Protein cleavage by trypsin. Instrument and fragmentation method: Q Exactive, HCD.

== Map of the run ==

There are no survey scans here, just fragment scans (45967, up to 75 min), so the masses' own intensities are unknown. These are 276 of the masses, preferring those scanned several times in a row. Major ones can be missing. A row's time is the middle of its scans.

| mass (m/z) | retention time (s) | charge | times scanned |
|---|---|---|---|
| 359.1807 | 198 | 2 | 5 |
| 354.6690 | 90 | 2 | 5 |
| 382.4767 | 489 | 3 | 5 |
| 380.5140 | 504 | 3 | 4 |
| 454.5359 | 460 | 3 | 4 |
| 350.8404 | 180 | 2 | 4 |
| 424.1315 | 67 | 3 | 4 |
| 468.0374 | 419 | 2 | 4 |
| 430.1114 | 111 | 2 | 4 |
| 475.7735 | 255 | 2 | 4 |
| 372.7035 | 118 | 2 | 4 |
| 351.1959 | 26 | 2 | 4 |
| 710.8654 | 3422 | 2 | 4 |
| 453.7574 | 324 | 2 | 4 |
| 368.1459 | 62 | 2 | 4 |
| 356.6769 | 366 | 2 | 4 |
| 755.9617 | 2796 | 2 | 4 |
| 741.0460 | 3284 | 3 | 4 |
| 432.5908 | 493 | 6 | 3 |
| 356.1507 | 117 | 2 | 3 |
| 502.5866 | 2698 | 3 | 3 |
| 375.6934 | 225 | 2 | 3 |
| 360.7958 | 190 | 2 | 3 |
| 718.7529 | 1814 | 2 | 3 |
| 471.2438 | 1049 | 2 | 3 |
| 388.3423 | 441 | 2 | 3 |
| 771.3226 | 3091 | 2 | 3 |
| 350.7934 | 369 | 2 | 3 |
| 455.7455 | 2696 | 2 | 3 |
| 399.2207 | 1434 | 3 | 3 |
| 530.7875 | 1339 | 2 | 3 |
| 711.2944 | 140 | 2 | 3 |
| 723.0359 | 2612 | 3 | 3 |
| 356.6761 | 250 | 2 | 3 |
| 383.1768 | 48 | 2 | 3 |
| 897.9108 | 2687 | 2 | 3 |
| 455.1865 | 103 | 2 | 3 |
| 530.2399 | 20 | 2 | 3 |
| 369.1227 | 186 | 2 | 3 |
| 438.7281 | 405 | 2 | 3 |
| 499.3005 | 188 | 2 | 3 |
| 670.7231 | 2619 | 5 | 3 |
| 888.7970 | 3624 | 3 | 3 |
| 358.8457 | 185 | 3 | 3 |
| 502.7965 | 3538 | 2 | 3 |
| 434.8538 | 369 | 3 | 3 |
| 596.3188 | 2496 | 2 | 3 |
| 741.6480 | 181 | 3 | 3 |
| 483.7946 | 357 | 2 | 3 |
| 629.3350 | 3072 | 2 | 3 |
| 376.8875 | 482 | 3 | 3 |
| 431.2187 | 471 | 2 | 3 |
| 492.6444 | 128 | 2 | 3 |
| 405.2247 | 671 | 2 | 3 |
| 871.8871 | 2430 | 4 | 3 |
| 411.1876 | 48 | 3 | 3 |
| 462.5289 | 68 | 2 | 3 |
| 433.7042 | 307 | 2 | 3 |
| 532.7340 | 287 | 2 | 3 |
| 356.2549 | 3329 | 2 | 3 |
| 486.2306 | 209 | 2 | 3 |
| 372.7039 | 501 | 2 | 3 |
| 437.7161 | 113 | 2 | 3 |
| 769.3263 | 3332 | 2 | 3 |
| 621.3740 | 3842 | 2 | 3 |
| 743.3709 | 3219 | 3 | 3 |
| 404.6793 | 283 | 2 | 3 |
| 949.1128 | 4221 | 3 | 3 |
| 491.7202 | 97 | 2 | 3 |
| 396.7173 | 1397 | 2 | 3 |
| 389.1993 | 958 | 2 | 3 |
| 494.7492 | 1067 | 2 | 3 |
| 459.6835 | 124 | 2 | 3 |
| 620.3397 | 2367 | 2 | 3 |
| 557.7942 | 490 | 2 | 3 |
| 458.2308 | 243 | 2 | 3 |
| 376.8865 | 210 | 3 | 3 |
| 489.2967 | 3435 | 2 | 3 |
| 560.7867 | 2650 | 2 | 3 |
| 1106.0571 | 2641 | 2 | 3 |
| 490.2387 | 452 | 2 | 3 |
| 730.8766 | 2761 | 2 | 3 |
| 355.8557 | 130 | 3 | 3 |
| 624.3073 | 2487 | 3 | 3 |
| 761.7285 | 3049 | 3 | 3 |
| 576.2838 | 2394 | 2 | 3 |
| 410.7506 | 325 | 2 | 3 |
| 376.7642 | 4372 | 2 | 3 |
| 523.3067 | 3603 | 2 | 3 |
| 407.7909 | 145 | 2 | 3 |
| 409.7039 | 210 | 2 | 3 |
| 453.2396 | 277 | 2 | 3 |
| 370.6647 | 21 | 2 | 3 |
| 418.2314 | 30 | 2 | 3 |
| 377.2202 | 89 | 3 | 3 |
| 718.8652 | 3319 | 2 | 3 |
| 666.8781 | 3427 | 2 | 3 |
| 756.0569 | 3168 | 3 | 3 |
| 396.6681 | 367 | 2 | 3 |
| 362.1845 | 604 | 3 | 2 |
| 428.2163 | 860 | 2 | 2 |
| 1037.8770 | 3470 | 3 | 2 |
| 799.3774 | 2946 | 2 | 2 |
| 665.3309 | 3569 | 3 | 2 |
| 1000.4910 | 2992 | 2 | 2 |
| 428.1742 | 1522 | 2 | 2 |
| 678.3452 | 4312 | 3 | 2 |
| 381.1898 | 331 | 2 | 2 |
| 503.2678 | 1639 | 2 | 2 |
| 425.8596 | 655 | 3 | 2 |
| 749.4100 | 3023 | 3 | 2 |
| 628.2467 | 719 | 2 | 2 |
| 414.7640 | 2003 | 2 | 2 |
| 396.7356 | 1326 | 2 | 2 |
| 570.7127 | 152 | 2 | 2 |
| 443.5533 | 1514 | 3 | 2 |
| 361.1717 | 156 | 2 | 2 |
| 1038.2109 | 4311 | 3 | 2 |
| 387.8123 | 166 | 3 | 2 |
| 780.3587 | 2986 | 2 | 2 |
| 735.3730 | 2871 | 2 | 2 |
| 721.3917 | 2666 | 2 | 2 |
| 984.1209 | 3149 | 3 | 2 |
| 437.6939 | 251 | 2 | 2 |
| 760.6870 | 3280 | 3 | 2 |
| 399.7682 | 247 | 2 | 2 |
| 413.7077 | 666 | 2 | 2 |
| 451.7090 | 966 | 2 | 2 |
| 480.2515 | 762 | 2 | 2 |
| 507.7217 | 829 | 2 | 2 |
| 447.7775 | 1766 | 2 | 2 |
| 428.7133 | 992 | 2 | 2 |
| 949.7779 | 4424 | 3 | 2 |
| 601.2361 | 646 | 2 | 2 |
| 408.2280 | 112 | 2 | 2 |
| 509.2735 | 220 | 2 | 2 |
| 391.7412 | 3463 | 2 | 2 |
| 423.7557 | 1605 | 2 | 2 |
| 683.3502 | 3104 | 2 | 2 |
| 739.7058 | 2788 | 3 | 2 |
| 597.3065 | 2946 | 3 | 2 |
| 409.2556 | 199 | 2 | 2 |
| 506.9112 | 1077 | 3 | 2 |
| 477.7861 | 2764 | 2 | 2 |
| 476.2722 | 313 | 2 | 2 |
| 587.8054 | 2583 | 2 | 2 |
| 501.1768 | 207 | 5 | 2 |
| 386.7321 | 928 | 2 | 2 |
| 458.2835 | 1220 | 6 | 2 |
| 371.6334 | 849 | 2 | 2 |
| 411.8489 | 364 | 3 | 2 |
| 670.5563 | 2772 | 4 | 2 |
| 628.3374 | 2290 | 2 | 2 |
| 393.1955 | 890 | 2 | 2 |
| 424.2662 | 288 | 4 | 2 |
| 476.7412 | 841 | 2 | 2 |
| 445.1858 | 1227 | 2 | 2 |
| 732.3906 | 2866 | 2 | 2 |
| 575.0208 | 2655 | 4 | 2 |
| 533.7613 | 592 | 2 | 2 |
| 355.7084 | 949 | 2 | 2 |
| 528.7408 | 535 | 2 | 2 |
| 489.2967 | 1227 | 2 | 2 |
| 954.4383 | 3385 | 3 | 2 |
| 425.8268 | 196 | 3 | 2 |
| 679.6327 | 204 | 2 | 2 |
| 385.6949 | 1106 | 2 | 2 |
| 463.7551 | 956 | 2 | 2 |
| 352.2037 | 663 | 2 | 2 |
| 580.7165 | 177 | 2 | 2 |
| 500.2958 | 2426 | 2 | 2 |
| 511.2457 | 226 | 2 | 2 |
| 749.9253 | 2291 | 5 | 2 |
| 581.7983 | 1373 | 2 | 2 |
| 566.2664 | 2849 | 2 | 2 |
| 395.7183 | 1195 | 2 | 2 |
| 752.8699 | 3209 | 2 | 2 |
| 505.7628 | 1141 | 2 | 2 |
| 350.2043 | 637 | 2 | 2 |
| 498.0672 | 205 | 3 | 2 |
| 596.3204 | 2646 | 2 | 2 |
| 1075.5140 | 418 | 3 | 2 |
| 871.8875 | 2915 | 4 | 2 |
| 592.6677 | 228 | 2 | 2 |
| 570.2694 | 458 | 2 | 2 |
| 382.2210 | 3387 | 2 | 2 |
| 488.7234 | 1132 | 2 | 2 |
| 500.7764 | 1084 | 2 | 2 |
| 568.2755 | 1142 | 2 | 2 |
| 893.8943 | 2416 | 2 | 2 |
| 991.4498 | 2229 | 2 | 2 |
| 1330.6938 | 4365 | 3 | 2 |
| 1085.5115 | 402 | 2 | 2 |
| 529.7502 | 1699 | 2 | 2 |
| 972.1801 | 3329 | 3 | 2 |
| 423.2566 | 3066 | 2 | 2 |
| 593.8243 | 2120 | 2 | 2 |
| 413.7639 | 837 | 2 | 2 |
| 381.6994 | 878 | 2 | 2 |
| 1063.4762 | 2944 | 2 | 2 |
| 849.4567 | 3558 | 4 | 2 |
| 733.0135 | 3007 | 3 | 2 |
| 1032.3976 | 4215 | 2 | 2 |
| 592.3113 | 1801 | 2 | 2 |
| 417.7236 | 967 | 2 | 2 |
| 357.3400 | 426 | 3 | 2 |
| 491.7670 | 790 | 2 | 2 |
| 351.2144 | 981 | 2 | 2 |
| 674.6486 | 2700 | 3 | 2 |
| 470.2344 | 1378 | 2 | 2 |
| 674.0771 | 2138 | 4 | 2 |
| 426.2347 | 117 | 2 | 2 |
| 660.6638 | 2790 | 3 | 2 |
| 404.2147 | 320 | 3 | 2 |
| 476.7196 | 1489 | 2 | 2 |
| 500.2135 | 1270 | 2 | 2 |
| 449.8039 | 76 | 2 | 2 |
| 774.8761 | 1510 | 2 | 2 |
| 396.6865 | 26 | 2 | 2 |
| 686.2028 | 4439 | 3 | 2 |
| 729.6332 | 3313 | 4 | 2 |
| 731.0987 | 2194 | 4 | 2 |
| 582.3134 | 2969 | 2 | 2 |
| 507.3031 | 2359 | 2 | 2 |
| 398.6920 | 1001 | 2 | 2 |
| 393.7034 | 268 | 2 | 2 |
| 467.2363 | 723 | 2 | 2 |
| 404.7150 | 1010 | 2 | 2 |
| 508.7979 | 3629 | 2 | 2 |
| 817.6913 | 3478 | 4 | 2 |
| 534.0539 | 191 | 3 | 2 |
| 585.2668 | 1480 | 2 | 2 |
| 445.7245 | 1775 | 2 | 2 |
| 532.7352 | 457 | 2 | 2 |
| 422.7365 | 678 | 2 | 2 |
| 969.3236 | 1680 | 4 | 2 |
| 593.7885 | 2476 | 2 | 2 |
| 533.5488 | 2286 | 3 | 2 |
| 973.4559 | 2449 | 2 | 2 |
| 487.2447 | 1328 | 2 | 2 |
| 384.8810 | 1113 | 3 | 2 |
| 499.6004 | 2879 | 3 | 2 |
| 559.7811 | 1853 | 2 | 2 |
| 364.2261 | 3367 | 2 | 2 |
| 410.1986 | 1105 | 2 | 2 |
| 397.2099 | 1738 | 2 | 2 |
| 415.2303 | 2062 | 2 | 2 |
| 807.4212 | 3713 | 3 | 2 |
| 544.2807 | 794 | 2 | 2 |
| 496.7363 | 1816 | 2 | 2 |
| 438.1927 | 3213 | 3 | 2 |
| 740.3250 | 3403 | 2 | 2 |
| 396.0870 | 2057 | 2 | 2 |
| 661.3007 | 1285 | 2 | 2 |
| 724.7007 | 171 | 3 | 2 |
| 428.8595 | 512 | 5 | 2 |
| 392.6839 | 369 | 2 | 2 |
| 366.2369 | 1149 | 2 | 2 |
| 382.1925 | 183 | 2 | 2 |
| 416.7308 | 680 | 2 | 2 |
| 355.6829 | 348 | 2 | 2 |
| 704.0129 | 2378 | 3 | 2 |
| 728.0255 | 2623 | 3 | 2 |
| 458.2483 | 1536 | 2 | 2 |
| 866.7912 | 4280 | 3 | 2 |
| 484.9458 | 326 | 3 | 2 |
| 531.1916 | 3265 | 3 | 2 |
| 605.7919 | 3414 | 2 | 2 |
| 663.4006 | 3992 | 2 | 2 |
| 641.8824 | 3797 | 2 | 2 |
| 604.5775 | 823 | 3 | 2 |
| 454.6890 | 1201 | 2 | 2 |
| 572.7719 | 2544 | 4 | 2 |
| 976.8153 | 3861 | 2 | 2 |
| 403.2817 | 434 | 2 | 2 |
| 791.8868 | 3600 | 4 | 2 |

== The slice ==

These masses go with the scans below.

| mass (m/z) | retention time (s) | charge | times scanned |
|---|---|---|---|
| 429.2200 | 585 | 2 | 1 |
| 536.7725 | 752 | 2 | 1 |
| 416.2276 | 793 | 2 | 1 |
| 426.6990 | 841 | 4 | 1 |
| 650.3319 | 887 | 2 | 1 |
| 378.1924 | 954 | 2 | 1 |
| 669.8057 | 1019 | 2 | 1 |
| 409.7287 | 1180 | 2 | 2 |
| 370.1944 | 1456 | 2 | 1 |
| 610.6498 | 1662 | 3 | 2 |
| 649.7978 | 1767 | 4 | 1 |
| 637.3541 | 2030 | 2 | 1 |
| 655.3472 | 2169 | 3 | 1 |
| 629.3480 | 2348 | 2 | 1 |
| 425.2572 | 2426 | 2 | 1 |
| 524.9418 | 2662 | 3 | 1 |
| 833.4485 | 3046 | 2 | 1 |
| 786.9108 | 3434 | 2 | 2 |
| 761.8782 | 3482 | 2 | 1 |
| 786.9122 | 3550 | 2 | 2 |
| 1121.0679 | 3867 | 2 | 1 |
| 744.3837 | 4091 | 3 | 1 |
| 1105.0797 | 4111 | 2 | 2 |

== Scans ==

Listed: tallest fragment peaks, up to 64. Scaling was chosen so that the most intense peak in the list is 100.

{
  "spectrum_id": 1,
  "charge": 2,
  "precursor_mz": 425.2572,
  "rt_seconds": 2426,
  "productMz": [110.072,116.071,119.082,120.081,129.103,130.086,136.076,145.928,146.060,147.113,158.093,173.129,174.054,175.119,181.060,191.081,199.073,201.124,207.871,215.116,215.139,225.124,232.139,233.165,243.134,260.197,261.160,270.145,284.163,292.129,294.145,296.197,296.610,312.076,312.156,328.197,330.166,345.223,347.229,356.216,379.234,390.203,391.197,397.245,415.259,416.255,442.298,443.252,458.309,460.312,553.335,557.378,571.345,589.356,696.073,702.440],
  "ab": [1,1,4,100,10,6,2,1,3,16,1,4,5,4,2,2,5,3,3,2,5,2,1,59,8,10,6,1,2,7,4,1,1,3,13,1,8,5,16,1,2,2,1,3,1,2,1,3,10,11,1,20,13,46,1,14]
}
Matches:
#1 FIELSIK, probability 0.99
Peaks accounted for: 120.081 is imm. F, 129.103 is y1-H2O+, 130.086 is y1-NH3+, 147.113 is y1+, 173.129 is internal LS-CO, 201.124 is internal LS, 215.139 is internal IE-CO, 225.124 is internal IE-H2O, 233.165 is a2+, 243.134 is internal IE, 260.197 is y2+, 261.160 is b2+, 312.156 is internal ELS-H2O, 330.166 is internal ELS, 347.229 is y3+, 356.216 is internal IEL, 390.203 is b3+, 416.255 is parent-H2O++, 442.298 is y4-H2O+, 443.252 is internal IELS, 460.312 is y4+, 571.345 is y5-H2O+, 589.356 is y5+, 702.440 is y6+

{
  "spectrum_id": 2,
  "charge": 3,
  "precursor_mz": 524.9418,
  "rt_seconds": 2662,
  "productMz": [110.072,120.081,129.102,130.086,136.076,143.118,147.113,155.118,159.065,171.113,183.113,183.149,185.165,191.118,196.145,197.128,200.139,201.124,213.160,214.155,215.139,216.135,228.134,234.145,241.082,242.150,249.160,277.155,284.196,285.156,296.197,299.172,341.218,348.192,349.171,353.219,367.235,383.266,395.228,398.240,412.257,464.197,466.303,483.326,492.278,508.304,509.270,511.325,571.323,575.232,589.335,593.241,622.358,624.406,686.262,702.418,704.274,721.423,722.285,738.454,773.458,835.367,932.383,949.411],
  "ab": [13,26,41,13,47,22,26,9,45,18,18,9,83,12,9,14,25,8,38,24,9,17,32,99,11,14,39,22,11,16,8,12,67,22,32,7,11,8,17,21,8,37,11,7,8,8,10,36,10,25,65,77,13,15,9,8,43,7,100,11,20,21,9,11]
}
Matches:
#1 LVQIGLNIEEDDSK, probability 0.99
Peaks accounted for: 129.102 is y1-H2O+, 130.086 is y1-NH3+, 143.118 is internal IG-CO, 147.113 is y1+, 171.113 is internal IG, 185.165 is a2+, 200.139 is internal VQ-CO, 213.160 is b2+, 214.155 is internal QI-CO, 216.135 is y2-H2O+, 228.134 is internal VQ, 234.145 is y2+, 242.150 is internal QI, 284.196 is internal IGL, 285.156 is internal GLN, 299.172 is internal QIG, 341.218 is b3+, 349.171 is y3+, 398.240 is internal VQIG, 412.257 is internal QIGL, 464.197 is y4+, 483.326 is a5+, 511.325 is b5+, 575.232 is y5-H2O+, 593.241 is y5+, 624.406 is b6+, 704.274 is y6-H2O+, 721.423 is b7-NH3+, 722.285 is y6+, 738.454 is b7+, 835.367 is y7+, 932.383 is y8-NH3+, 949.411 is y8+

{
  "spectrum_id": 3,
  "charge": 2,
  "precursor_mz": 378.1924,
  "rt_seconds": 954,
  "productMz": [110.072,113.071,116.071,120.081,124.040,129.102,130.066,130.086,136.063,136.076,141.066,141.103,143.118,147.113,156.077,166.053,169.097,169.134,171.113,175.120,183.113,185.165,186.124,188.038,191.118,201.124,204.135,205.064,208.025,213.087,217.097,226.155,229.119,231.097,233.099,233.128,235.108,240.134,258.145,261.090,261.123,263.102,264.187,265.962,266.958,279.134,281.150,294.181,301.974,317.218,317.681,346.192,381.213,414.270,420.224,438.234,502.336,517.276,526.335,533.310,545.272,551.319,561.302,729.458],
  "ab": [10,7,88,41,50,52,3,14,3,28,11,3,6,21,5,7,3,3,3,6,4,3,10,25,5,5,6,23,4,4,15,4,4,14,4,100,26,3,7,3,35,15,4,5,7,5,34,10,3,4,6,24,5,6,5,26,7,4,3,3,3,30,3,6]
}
Matches:
#1 GM[+15.9949]IGSFK, probability 0.99
Peaks accounted for: 120.081 is imm. F, 129.102 is y1-H2O+, 130.086 is y1-NH3+, 141.066 is b2-CH4SO+, 147.113 is y1+, 205.064 is b2+, 240.134 is internal IGS-H2O, 258.145 is internal IGS, 294.181 is y2+, 346.192 is parent-CH4SO++, 381.213 is y3+, 420.224 is y4-H2O+, 438.234 is y4+, 533.310 is y5-H2O+, 545.272 is b6-CH4SO+, 551.319 is y5+

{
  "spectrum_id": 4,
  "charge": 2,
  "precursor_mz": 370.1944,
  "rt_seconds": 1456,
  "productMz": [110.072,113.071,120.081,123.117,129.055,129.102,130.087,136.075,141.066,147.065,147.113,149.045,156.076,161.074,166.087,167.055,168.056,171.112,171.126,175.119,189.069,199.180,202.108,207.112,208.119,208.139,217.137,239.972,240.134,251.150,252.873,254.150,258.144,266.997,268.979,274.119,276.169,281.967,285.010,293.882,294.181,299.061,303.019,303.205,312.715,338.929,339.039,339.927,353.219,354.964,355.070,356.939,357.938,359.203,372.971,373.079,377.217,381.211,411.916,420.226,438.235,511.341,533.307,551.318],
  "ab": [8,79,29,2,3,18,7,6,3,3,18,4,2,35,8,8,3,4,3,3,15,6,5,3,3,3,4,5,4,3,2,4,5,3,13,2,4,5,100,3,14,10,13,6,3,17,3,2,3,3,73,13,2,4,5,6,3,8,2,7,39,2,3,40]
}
Relative to scan 3, this peptide measures about 16.00 Da lighter. Recurring here: that scan's y1+, y2+, y3+, y4+ and y5+. Moved by the same mass: that scan's b2+ to 189.069.
Matches:
#1 GMIGSFK, probability 0.98
Peaks accounted for: 120.081 is imm. F, 129.102 is y1-H2O+, 130.087 is y1-NH3+, 147.113 is y1+, 161.074 is a2+, 189.069 is b2+, 240.134 is internal IGS-H2O, 258.144 is internal IGS, 276.169 is y2-H2O+, 294.181 is y2+, 381.211 is y3+, 420.226 is y4-H2O+, 438.235 is y4+, 533.307 is y5-H2O+, 551.318 is y5+

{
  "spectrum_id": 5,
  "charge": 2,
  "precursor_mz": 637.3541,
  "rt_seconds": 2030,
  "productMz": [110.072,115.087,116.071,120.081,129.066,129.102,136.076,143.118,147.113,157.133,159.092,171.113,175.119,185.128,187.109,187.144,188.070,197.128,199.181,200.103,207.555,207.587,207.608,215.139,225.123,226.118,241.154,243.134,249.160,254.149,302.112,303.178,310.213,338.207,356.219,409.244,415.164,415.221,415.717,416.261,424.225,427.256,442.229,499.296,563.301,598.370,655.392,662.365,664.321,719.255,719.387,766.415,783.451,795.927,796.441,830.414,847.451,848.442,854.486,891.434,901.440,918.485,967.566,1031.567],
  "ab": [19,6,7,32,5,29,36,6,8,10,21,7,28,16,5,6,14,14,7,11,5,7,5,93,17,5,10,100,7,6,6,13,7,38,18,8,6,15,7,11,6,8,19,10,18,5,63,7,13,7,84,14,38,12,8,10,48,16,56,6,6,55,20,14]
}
Matches:
#1 ELLAQGVM[+15.9949]IQR, probability 0.99
Peaks accounted for: 157.133 is internal LA-CO, 175.119 is y1+, 185.128 is internal LA, 200.103 is internal AQ, 215.139 is a2+, 225.123 is b2-H2O+, 243.134 is b2+, 303.178 is y2+, 338.207 is b3-H2O+, 356.219 is b3+, 409.244 is b4-H2O+, 415.717 is y7-NH3++, 416.261 is y3+, 424.225 is y7++, 427.256 is b4+, 499.296 is y4-CH4SO+, 563.301 is y4+, 598.370 is y5-CH4SO+, 655.392 is y6-CH4SO+, 662.365 is y5+, 719.387 is y6+, 783.451 is y7-CH4SO+, 830.414 is y7-NH3+, 847.451 is y7+, 854.486 is y8-CH4SO+, 918.485 is y8+, 967.566 is y9-CH4SO+, 1031.567 is y9+

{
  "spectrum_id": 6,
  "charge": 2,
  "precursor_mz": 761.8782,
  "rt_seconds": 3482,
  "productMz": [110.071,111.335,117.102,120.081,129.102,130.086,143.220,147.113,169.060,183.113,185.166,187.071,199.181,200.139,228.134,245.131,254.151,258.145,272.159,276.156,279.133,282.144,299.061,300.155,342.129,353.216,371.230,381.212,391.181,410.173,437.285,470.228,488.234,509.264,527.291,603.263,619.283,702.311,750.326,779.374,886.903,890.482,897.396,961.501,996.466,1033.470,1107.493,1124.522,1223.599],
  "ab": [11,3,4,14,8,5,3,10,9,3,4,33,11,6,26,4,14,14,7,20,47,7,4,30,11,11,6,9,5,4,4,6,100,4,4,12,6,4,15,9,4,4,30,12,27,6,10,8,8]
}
Matches:
#1 EGIVQVFFDPDEK, probability 0.99
Peaks accounted for: 120.081 is imm. F, 129.102 is y1-H2O+, 130.086 is y1-NH3+, 147.113 is y1+, 169.060 is b2-H2O+, 187.071 is b2+, 200.139 is internal VQ-CO, 228.134 is internal VQ, 258.145 is y2-H2O+, 272.159 is a3+, 276.156 is y2+, 282.144 is b3-H2O+, 300.155 is b3+, 342.129 is internal PDE, 381.212 is b4-H2O+, 391.181 is y3+, 410.173 is internal FFD, 470.228 is y4-H2O+, 488.234 is y4+, 509.264 is b5-H2O+, 603.263 is y5+, 750.326 is y6+, 897.396 is y7+, 996.466 is y8+, 1107.493 is y9-NH3+, 1124.522 is y9+, 1223.599 is y10+

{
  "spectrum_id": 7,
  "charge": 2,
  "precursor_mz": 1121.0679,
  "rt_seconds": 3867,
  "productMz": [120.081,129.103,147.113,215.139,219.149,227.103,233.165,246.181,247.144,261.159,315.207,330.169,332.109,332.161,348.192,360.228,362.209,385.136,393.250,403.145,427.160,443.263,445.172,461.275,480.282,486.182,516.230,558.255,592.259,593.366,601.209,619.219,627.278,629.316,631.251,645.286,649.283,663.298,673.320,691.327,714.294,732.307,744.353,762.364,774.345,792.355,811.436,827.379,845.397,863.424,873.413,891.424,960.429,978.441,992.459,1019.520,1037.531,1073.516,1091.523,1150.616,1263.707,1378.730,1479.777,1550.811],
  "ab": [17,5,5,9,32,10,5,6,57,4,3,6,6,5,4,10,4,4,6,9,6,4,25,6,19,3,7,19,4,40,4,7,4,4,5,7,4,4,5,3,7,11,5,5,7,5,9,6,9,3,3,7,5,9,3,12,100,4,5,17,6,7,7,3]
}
Matches:
#1 VFITDDATDLIPEW[+31.9898]LSFVK, probability 0.90
Peaks accounted for: 120.081 is imm. F, 129.103 is y1-H2O+, 147.113 is y1+, 215.139 is internal IT, 219.149 is a2+, 227.103 is internal PE, 233.165 is internal FI-CO, 246.181 is y2+, 247.144 is b2+, 261.159 is internal FI, 330.169 is internal ITD, 332.109 is internal TDD, 332.161 is internal W[+31.9898]L, 348.192 is internal LSF, 360.228 is b3+, 362.209 is internal FIT, 393.250 is y3+, 403.145 is internal TDDA, 427.160 is internal PEW[+31.9898]-H2O, 443.263 is b4-H2O+, 445.172 is internal PEW[+31.9898], 461.275 is b4+, 480.282 is y4+, 558.255 is internal IPEW[+31.9898], 593.366 is y5+, 645.286 is internal PEW[+31.9898]LS, 673.320 is b6-H2O+, 691.327 is b6+, 744.353 is b7-H2O+, 762.364 is b7+, 792.355 is internal PEW[+31.9898]LSF, 811.436 is y6+, 845.397 is b8-H2O+, 960.429 is b9-H2O+, 978.441 is b9+, 1019.520 is y8-H2O+, 1037.531 is y8+, 1073.516 is b10-H2O+, 1091.523 is b10+, 1150.616 is y9+, 1263.707 is y10+, 1378.730 is y11+, 1479.777 is y12+, 1550.811 is y13+

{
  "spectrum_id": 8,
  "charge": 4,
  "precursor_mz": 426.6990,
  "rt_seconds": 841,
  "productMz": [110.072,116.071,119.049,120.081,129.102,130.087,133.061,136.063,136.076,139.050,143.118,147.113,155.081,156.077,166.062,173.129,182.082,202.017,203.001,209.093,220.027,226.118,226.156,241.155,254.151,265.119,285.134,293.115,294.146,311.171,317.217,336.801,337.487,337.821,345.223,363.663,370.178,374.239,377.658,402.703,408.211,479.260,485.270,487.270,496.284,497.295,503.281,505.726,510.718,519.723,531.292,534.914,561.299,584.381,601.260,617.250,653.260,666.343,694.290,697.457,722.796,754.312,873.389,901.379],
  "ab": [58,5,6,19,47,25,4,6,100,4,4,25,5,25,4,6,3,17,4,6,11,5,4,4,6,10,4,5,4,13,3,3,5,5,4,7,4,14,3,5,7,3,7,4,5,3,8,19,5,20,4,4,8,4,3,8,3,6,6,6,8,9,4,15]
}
Matches:
#1 TDREDHFHYEGGIK, probability 0.99
Peaks accounted for: 110.072 is imm. H, 120.081 is imm. F, 129.102 is y1-H2O+, 130.087 is y1-NH3+, 136.076 is imm. Y, 147.113 is y1+, 265.119 is internal YE-CO, 285.134 is internal HF, 293.115 is internal YE, 317.217 is y3+, 374.239 is y4+, 377.658 is b6++, 485.270 is y5-H2O+, 503.281 is y5+, 510.718 is b8-H2O++, 519.723 is b8++, 534.914 is y13+++, 601.260 is b9++, 617.250 is b5+, 666.343 is y6+, 694.290 is b11++, 722.796 is b12++, 754.312 is b6+, 873.389 is a7+, 901.379 is b7+

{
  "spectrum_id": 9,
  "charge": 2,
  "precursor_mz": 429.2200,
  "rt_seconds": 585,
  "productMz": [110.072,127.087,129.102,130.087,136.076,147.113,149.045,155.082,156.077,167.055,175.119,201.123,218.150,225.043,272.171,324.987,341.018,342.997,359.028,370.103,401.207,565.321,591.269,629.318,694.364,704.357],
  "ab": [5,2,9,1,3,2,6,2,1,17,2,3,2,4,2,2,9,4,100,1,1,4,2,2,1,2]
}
Matches:
#1 VEGIM[+15.9949]HR, probability 0.90
Peaks accounted for: 110.072 is imm. H, 175.119 is y1+, 201.123 is a2+, 565.321 is y5-CH4SO+, 629.318 is y5+, 694.364 is y6-CH4SO+

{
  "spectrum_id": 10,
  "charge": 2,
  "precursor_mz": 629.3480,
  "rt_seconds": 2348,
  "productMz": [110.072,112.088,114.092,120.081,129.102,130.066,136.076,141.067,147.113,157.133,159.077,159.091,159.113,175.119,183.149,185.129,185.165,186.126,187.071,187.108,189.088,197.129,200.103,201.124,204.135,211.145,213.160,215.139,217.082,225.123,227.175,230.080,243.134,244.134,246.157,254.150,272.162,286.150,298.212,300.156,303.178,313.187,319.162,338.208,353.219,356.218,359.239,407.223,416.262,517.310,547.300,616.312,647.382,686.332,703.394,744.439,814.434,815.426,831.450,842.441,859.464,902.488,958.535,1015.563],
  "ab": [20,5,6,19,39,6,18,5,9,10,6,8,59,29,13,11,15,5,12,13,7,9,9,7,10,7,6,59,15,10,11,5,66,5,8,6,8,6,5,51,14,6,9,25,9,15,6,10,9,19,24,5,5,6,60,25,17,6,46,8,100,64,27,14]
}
Compared with scan 5, this peptide measures about 16.01 Da lighter. The peaks in common include that scan's b2+, b3+, y1+, y2+ and y3+. Moved by the same mass: that scan's y4+ to 547.300, y7+ to 831.450, y8+ to 902.488, y9+ to 1015.563.
Matches:
#1 ELLAQGVMIQR, probability 0.90
Peaks accounted for: 112.088 is imm. R-NH3, 157.133 is internal LA-CO, 175.119 is y1+, 185.129 is internal LA, 200.103 is internal AQ, 215.139 is a2+, 225.123 is b2-H2O+, 227.175 is internal LL, 243.134 is b2+, 286.150 is y2-NH3+, 298.212 is internal LLA, 303.178 is y2+, 313.187 is internal LAQ, 338.208 is b3-H2O+, 356.218 is b3+, 416.262 is y3+, 547.300 is y4+, 703.394 is y6+, 831.450 is y7+, 842.441 is b8+, 902.488 is y8+, 1015.563 is y9+
Likely also present: ADLVNNLGTIAR (2+, m/z 628.85): 187.071 is b2+, 246.157 is y2+, 300.156 is b3+, 359.239 is y3+, 517.310 is y5+, 744.439 is y7+

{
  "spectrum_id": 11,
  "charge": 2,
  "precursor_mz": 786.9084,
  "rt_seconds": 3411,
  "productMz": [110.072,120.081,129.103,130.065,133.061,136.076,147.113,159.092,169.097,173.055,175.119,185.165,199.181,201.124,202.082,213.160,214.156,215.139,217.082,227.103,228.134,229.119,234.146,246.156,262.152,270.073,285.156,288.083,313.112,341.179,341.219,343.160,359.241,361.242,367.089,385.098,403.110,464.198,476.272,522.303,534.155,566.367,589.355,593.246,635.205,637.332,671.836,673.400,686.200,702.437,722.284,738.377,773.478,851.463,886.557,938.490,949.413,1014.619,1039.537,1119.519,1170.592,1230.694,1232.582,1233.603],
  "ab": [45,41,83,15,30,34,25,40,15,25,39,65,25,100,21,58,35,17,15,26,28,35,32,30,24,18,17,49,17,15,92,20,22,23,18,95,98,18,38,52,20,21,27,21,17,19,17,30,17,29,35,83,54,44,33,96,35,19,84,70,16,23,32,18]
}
The same neutral mass as scan 2, in a different charge state, but 12 min later. Shared peaks include that scan's b2+, b3+, y1+, y2+, y4+, y5+, y6+ and y8+.
Matches:
#1 LVQIGLNIEEDDSK, probability 0.99
Peaks accounted for: 129.103 is y1-H2O+, 147.113 is y1+, 185.165 is a2+, 213.160 is b2+, 234.146 is y2+, 285.156 is internal GLN, 341.219 is b3+, 464.198 is y4+, 593.246 is y5+, 722.284 is y6+, 949.413 is y8+, 1119.519 is y10+

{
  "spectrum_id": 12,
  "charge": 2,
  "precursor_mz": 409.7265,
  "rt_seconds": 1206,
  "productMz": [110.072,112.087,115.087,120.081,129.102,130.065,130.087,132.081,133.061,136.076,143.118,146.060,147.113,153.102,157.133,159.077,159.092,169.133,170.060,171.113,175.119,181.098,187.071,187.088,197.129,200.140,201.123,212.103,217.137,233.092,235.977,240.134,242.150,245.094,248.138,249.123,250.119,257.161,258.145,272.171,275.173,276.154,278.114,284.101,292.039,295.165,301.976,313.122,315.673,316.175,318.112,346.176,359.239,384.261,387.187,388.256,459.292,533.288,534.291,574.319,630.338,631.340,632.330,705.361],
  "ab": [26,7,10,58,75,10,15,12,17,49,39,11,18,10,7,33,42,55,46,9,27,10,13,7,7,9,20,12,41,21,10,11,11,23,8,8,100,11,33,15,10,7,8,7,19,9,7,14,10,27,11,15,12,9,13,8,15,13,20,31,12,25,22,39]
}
Matches:
#1 IMDALQK, probability 0.95
Peaks accounted for: 129.102 is y1-H2O+, 130.087 is y1-NH3+, 147.113 is y1+, 217.137 is a2+, 257.161 is y2-H2O+, 258.145 is y2-NH3+, 275.173 is y2+, 388.256 is y3+, 459.292 is y4+, 574.319 is y5+, 705.361 is y6+

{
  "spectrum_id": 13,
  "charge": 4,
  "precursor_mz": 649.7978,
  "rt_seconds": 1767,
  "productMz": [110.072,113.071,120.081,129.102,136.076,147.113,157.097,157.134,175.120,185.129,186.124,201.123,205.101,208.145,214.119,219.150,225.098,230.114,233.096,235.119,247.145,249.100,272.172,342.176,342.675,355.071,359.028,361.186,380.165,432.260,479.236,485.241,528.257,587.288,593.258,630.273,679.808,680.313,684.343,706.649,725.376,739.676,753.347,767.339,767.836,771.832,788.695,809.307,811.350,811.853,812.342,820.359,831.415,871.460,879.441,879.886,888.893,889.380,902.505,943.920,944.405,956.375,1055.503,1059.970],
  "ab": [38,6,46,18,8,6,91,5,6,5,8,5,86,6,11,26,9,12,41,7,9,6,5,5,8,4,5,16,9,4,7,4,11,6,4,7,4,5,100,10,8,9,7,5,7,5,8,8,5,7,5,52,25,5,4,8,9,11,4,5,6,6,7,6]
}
Matches:
#1 TMFVNVQHPGEEGDSHFPNNSPR, probability 0.99
Peaks accounted for: 110.072 is imm. H, 120.081 is imm. F, 175.120 is y1+, 186.124 is internal VN-CO, 205.101 is a2+, 214.119 is internal VN, 219.150 is internal FV-CO, 225.098 is internal SH, 233.096 is b2+, 235.119 is internal HP, 247.145 is internal FV, 272.172 is y2+, 342.176 is y3-NH3+, 342.675 is y6++, 361.186 is internal FVN, 380.165 is b3+, 479.236 is b4+, 528.257 is y9++, 587.288 is y5+, 684.343 is y6+, 706.649 is y19+++, 739.676 is y20+++, 771.832 is y14++, 788.695 is y21+++, 811.350 is y15-H2O++, 811.853 is y15-NH3++, 820.359 is y15++, 831.415 is y7+, 879.886 is y16-H2O++, 888.893 is y16++, 943.920 is y17-H2O++, 944.405 is y17-NH3++, 1055.503 is y9+

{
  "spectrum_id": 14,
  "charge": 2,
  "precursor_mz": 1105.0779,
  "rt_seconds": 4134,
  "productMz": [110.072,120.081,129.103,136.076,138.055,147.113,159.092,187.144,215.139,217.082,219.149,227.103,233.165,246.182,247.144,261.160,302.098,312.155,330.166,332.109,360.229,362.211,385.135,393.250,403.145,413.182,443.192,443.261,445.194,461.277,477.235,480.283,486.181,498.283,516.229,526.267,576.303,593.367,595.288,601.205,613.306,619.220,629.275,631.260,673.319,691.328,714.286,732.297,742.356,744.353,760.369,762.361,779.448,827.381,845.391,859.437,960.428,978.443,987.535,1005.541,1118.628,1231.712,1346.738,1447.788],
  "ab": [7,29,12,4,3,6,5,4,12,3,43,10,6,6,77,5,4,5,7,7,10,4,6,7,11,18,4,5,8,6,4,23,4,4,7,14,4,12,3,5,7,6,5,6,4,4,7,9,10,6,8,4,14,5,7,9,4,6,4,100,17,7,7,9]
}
Relative to scan 7, the neutral mass is about 31.98 Da lighter. Recurring here: scan 7's b6+, b7+, b9+, y1+, y2+, y3+, y4+ and y5+. Shifted by that mass: that scan's y6+ to 779.448, y8+ to 1005.541, y9+ to 1118.628, y10+ to 1231.712, y11+ to 1346.738.
Matches:
#1 VFITDDATDLIPEWLSFVK, probability 0.99
Peaks accounted for: 120.081 is imm. F, 129.103 is y1-H2O+, 147.113 is y1+, 159.092 is imm. W, 187.144 is internal IT-CO, 215.139 is internal IT, 217.082 is internal TD, 219.149 is a2+, 227.103 is internal PE, 233.165 is internal FI-CO, 246.182 is y2+, 247.144 is b2+, 261.160 is internal FI, 302.098 is internal DDA, 312.155 is internal ITD-H2O, 330.166 is internal ITD, 332.109 is internal TDD, 360.229 is b3+, 362.211 is internal FIT, 393.250 is y3+, 403.145 is internal TDDA, 413.182 is internal PEW, 445.194 is internal ITDD, 461.277 is b4+, 477.235 is internal FITD, 480.283 is y4+, 526.267 is internal IPEW, 576.303 is b5+, 593.367 is y5+, 673.319 is b6-H2O+, 691.328 is b6+, 744.353 is b7-H2O+, 760.369 is internal PEWLSF, 762.361 is b7+, 779.448 is y6+, 960.428 is b9-H2O+, 978.443 is b9+, 987.535 is y8-H2O+, 1005.541 is y8+, 1118.628 is y9+, 1231.712 is y10+, 1346.738 is y11+, 1447.788 is y12+

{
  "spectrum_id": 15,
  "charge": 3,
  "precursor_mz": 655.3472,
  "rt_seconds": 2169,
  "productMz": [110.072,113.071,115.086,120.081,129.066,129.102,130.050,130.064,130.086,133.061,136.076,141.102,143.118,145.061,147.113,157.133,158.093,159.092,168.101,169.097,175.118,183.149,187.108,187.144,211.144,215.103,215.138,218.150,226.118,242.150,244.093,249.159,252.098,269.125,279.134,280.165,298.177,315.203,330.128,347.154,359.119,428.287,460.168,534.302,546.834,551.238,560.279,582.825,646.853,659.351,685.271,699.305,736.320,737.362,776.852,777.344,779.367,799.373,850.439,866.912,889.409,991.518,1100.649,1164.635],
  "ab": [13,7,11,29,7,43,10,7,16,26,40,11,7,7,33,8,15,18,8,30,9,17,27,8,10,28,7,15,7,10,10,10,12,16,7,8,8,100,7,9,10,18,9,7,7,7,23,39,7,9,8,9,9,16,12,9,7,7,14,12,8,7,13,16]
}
Matches:
#1 VDDQTLQPHEM[+15.9949]LIIPAK, probability 0.99
Peaks accounted for: 110.072 is imm. H, 129.102 is y1-H2O+, 130.086 is y1-NH3+, 147.113 is y1+, 187.108 is a2+, 215.103 is b2+, 218.150 is y2+, 298.177 is y3-NH3+, 315.203 is y3+, 330.128 is b3+, 359.119 is internal DDQ, 428.287 is y4+, 460.168 is internal DDQT, 534.302 is y9++, 582.825 is y10++, 646.853 is y11++, 737.362 is internal PHEM[+15.9949]LI, 1100.649 is y10-CH4SO+, 1164.635 is y10+

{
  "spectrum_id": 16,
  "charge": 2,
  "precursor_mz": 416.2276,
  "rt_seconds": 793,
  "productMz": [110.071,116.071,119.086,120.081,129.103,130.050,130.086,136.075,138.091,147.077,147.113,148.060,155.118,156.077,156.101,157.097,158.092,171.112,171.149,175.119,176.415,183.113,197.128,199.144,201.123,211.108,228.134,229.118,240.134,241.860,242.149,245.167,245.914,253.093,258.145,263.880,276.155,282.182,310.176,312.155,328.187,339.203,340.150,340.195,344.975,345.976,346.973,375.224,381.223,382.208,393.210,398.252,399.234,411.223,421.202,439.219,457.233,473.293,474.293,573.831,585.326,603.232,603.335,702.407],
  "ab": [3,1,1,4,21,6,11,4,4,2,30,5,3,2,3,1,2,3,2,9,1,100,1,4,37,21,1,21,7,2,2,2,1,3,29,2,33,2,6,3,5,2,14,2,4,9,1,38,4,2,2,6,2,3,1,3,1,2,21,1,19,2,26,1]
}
Matches:
#1 EVEVVEK, probability 0.99
Peaks accounted for: 129.103 is y1-H2O+, 130.086 is y1-NH3+, 147.113 is y1+, 171.149 is internal VV-CO, 199.144 is internal VV, 201.123 is a2+, 211.108 is b2-H2O+, 229.118 is b2+, 258.145 is y2-H2O+, 276.155 is y2+, 310.176 is internal VEV-H2O, 328.187 is internal VEV, 340.150 is b3-H2O+, 375.224 is y3+, 439.219 is b4-H2O+, 457.233 is b4+, 474.293 is y4+, 585.326 is y5-H2O+, 603.335 is y5+, 702.407 is y6+

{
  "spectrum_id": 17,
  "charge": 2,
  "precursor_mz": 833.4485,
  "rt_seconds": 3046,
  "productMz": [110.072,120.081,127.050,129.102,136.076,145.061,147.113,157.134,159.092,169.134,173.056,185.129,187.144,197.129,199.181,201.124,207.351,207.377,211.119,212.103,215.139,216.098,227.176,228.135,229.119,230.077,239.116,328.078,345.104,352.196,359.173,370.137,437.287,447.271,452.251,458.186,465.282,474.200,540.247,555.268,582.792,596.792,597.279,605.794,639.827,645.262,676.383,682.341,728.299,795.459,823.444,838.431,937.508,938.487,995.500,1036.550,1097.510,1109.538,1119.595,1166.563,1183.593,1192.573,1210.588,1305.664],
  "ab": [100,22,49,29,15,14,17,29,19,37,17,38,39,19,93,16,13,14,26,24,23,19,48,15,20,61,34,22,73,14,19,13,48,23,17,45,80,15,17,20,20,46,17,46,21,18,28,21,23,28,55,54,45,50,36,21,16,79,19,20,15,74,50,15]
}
Matches:
#1 ALLNAM[+15.9949]VVGVTEGFTK, probability 0.99
Peaks accounted for: 120.081 is imm. F, 129.102 is y1-H2O+, 147.113 is y1+, 157.134 is a2+, 185.129 is b2+, 452.251 is y4+, 465.282 is b5-H2O+, 682.341 is y6+, 838.431 is y8+, 937.508 is y9+, 1183.593 is y11+

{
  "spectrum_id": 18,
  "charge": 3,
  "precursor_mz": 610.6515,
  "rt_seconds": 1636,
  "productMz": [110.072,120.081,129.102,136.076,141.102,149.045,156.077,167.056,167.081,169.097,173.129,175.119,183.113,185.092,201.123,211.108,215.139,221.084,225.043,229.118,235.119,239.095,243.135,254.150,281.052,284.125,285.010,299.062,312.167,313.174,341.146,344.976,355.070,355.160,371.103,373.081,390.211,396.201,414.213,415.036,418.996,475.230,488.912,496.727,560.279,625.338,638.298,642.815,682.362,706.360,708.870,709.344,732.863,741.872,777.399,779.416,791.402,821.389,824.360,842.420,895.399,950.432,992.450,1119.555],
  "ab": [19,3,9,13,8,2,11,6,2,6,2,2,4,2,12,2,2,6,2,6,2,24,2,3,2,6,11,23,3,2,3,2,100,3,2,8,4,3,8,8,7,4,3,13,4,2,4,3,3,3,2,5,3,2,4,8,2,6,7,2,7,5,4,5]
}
Matches:
#1 LYHPSLPENPGHEIAR, probability 0.90
Peaks accounted for: 110.072 is imm. H, 136.076 is imm. Y, 175.119 is y1+, 313.174 is y5++, 390.211 is y7++, 396.201 is b3-H2O+, 414.213 is b3+, 560.279 is y10++, 625.338 is y5+, 682.362 is y6+, 708.870 is y13++, 777.399 is y14++, 779.416 is y7+, 1119.555 is y10+

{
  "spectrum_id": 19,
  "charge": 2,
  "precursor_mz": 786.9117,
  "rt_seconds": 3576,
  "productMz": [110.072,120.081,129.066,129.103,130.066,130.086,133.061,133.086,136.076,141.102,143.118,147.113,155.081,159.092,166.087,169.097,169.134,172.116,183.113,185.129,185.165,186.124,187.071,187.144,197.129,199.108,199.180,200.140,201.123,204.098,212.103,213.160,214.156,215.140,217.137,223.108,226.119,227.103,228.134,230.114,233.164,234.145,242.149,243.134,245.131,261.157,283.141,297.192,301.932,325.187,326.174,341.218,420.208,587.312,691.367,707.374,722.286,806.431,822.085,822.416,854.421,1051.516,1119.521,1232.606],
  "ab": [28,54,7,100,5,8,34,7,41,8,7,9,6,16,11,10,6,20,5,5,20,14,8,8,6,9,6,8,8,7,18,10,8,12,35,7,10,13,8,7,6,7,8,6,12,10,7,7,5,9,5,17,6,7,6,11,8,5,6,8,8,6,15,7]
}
Same neutral mass as scan 2, at another charge, but 15 min later. The peaks in common include that scan's b2+, b3+, y1+, y2+ and y6+.
Matches:
#1 LVQIGLNIEEDDSK, probability 0.90
Peaks accounted for: 129.103 is y1-H2O+, 130.086 is y1-NH3+, 147.113 is y1+, 185.165 is a2+, 213.160 is b2+, 234.145 is y2+, 341.218 is b3+, 722.286 is y6+, 1119.521 is y10+, 1232.606 is y11+

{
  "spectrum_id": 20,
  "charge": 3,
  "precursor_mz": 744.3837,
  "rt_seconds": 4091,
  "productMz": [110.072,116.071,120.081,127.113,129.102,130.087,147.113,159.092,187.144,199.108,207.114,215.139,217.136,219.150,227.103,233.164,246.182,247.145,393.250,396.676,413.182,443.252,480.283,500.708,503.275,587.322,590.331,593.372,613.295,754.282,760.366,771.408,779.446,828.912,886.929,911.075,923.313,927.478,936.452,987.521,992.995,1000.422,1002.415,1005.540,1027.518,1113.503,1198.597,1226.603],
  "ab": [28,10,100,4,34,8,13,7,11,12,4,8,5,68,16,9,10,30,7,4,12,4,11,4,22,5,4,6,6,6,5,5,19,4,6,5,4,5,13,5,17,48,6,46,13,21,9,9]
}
Against scan 14, this peptide measures about 21.99 Da heavier. Shared peaks include that scan's b2+, y1+, y2+, y3+, y4+, y5+, y6+ and y8+. Moved by the same mass: that scan's b9+ to 1000.422.
Matches:
#1 VFITDDATDLIPEWLSFVK with a sodium ion in place of a proton (+21.982 Da); the site is not settled, probability 0.90
Peaks accounted for: 120.081 is imm. F, 129.102 is y1-H2O+, 130.087 is y1-NH3+, 147.113 is y1+, 159.092 is imm. W, 187.144 is internal IT-CO, 199.108 is internal PE-CO, 215.139 is internal IT, 219.150 is a2+, 227.103 is internal PE, 246.182 is y2+, 247.145 is b2+, 393.250 is y3+, 413.182 is internal PEW, 443.252 is internal TDLI, 480.283 is y4+, 503.275 is y8++, 593.372 is y5+, 613.295 is internal PEWLS, 760.366 is internal PEWLSF, 779.446 is y6+, 936.452 is y16++, 987.521 is y8-H2O+, 992.995 is y17++, 1000.422 is b9+, 1005.540 is y8+, 1113.503 is b10+, 1198.597 is a11+, 1226.603 is b11+

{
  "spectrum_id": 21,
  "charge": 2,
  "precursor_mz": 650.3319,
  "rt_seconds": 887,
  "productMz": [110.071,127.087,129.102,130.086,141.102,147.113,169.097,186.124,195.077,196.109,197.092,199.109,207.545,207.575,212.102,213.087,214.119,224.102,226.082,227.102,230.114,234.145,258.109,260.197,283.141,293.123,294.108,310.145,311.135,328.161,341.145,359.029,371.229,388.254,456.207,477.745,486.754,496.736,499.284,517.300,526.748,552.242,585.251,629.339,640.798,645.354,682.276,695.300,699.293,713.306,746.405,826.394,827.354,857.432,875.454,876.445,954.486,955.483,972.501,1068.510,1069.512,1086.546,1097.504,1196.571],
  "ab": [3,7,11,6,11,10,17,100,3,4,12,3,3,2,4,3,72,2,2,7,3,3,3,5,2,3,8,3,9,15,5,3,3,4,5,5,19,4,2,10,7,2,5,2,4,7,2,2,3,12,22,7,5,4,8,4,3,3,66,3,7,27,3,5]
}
Matches:
#1 NVNPETQEQIK, probability 0.99
Peaks accounted for: 129.102 is y1-H2O+, 130.086 is y1-NH3+, 147.113 is y1+, 186.124 is a2+, 196.109 is b2-H2O+, 197.092 is b2-NH3+, 199.109 is internal PE-CO, 212.102 is internal NP, 214.119 is b2+, 227.102 is internal PE, 230.114 is internal TQ, 258.109 is internal QE, 260.197 is y2+, 311.135 is b3-NH3+, 328.161 is b3+, 341.145 is internal NPE, 371.229 is y3-NH3+, 388.254 is y3+, 456.207 is internal PETQ, 477.745 is y8-H2O++, 486.754 is y8++, 499.284 is y4-H2O+, 517.300 is y4+, 585.251 is internal PETQE, 645.354 is y5+, 713.306 is internal PETQEQ, 746.405 is y6+, 857.432 is y7-H2O+, 875.454 is y7+, 954.486 is y8-H2O+, 955.483 is y8-NH3+, 972.501 is y8+, 1069.512 is y9-NH3+, 1086.546 is y9+

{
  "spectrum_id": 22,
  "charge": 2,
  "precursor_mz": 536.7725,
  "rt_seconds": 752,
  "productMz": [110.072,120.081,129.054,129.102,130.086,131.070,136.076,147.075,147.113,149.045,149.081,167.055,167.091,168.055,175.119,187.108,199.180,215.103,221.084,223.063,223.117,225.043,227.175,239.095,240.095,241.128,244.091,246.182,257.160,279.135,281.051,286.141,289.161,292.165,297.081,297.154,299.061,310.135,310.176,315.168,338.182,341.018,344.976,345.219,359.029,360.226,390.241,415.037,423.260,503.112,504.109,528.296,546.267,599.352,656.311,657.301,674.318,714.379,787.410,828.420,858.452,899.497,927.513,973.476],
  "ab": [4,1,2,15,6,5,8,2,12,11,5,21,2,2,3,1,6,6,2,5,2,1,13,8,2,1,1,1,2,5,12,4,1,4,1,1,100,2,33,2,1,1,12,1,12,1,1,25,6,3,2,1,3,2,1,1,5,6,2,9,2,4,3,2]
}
Matches:
#1 VDALQQENR, probability 0.90
Peaks accounted for: 175.119 is y1+, 187.108 is a2+, 215.103 is b2+, 286.141 is b3+, 289.161 is y2+, 546.267 is y4+, 656.311 is y5-H2O+, 657.301 is y5-NH3+, 674.318 is y5+, 787.410 is y6+, 858.452 is y7+, 973.476 is y8+
Likely also present: LRSEIDNVK (2+, m/z 537.30): 147.113 is y1+, 246.182 is y2+, 360.226 is y3+, 599.352 is b5+, 714.379 is b6+, 828.420 is b7+

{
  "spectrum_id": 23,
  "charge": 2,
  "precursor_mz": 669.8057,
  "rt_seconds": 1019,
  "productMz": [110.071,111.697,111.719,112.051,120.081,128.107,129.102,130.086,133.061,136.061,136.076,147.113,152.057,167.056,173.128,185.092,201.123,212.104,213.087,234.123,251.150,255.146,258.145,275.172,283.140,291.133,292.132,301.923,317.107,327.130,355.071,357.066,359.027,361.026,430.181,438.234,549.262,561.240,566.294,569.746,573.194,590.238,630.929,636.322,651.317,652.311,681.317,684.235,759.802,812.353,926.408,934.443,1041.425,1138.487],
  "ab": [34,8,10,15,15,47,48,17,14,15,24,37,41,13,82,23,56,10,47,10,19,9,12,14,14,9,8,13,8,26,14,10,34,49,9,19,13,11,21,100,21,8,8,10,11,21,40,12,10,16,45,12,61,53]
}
Matches:
#1 VTPDNMDQYQK, probability 0.99
Peaks accounted for: 129.102 is y1-H2O+, 130.086 is y1-NH3+, 136.076 is imm. Y, 147.113 is y1+, 173.128 is a2+, 185.092 is internal PD-CO, 201.123 is b2+, 213.087 is internal PD, 258.145 is y2-NH3+, 275.172 is y2+, 292.132 is internal QY, 327.130 is internal PDN, 438.234 is y3+, 549.262 is y4-NH3+, 561.240 is y9-NH3++, 566.294 is y4+, 569.746 is y9++, 573.194 is internal PDNMD, 681.317 is y5+, 812.353 is y6+, 926.408 is y7+, 1041.425 is y8+, 1138.487 is y9+

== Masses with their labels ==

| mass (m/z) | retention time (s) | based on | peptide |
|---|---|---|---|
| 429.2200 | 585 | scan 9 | VEGIM[+15.9949]HR |
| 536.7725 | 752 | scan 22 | VDALQQENR |
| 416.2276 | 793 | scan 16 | EVEVVEK |
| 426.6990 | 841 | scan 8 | TDREDHFHYEGGIK |
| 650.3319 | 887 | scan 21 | NVNPETQEQIK |
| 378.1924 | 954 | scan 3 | GM[+15.9949]IGSFK |
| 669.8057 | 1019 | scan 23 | VTPDNMDQYQK |
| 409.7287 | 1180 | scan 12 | IMDALQK |
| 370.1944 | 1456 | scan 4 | GMIGSFK |
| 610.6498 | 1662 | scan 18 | LYHPSLPENPGHEIAR |
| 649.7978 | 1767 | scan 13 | TMFVNVQHPGEEGDSHFPNNSPR |
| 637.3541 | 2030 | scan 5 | ELLAQGVM[+15.9949]IQR |
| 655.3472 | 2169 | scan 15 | VDDQTLQPHEM[+15.9949]LIIPAK |
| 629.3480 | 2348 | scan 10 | ELLAQGVMIQR |
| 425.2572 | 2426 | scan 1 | FIELSIK |
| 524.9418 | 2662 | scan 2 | LVQIGLNIEEDDSK |
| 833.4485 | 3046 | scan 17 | ALLNAM[+15.9949]VVGVTEGFTK |
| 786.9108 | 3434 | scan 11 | LVQIGLNIEEDDSK |
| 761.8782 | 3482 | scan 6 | EGIVQVFFDPDEK |
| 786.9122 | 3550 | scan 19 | LVQIGLNIEEDDSK |
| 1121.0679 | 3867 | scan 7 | VFITDDATDLIPEW[+31.9898]LSFVK |
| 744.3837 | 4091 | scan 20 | VFITDDATDLIPEWLSFVK with a sodium ion in place of a proton (+21.982 Da); the site is not settled |
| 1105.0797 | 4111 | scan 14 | VFITDDATDLIPEWLSFVK |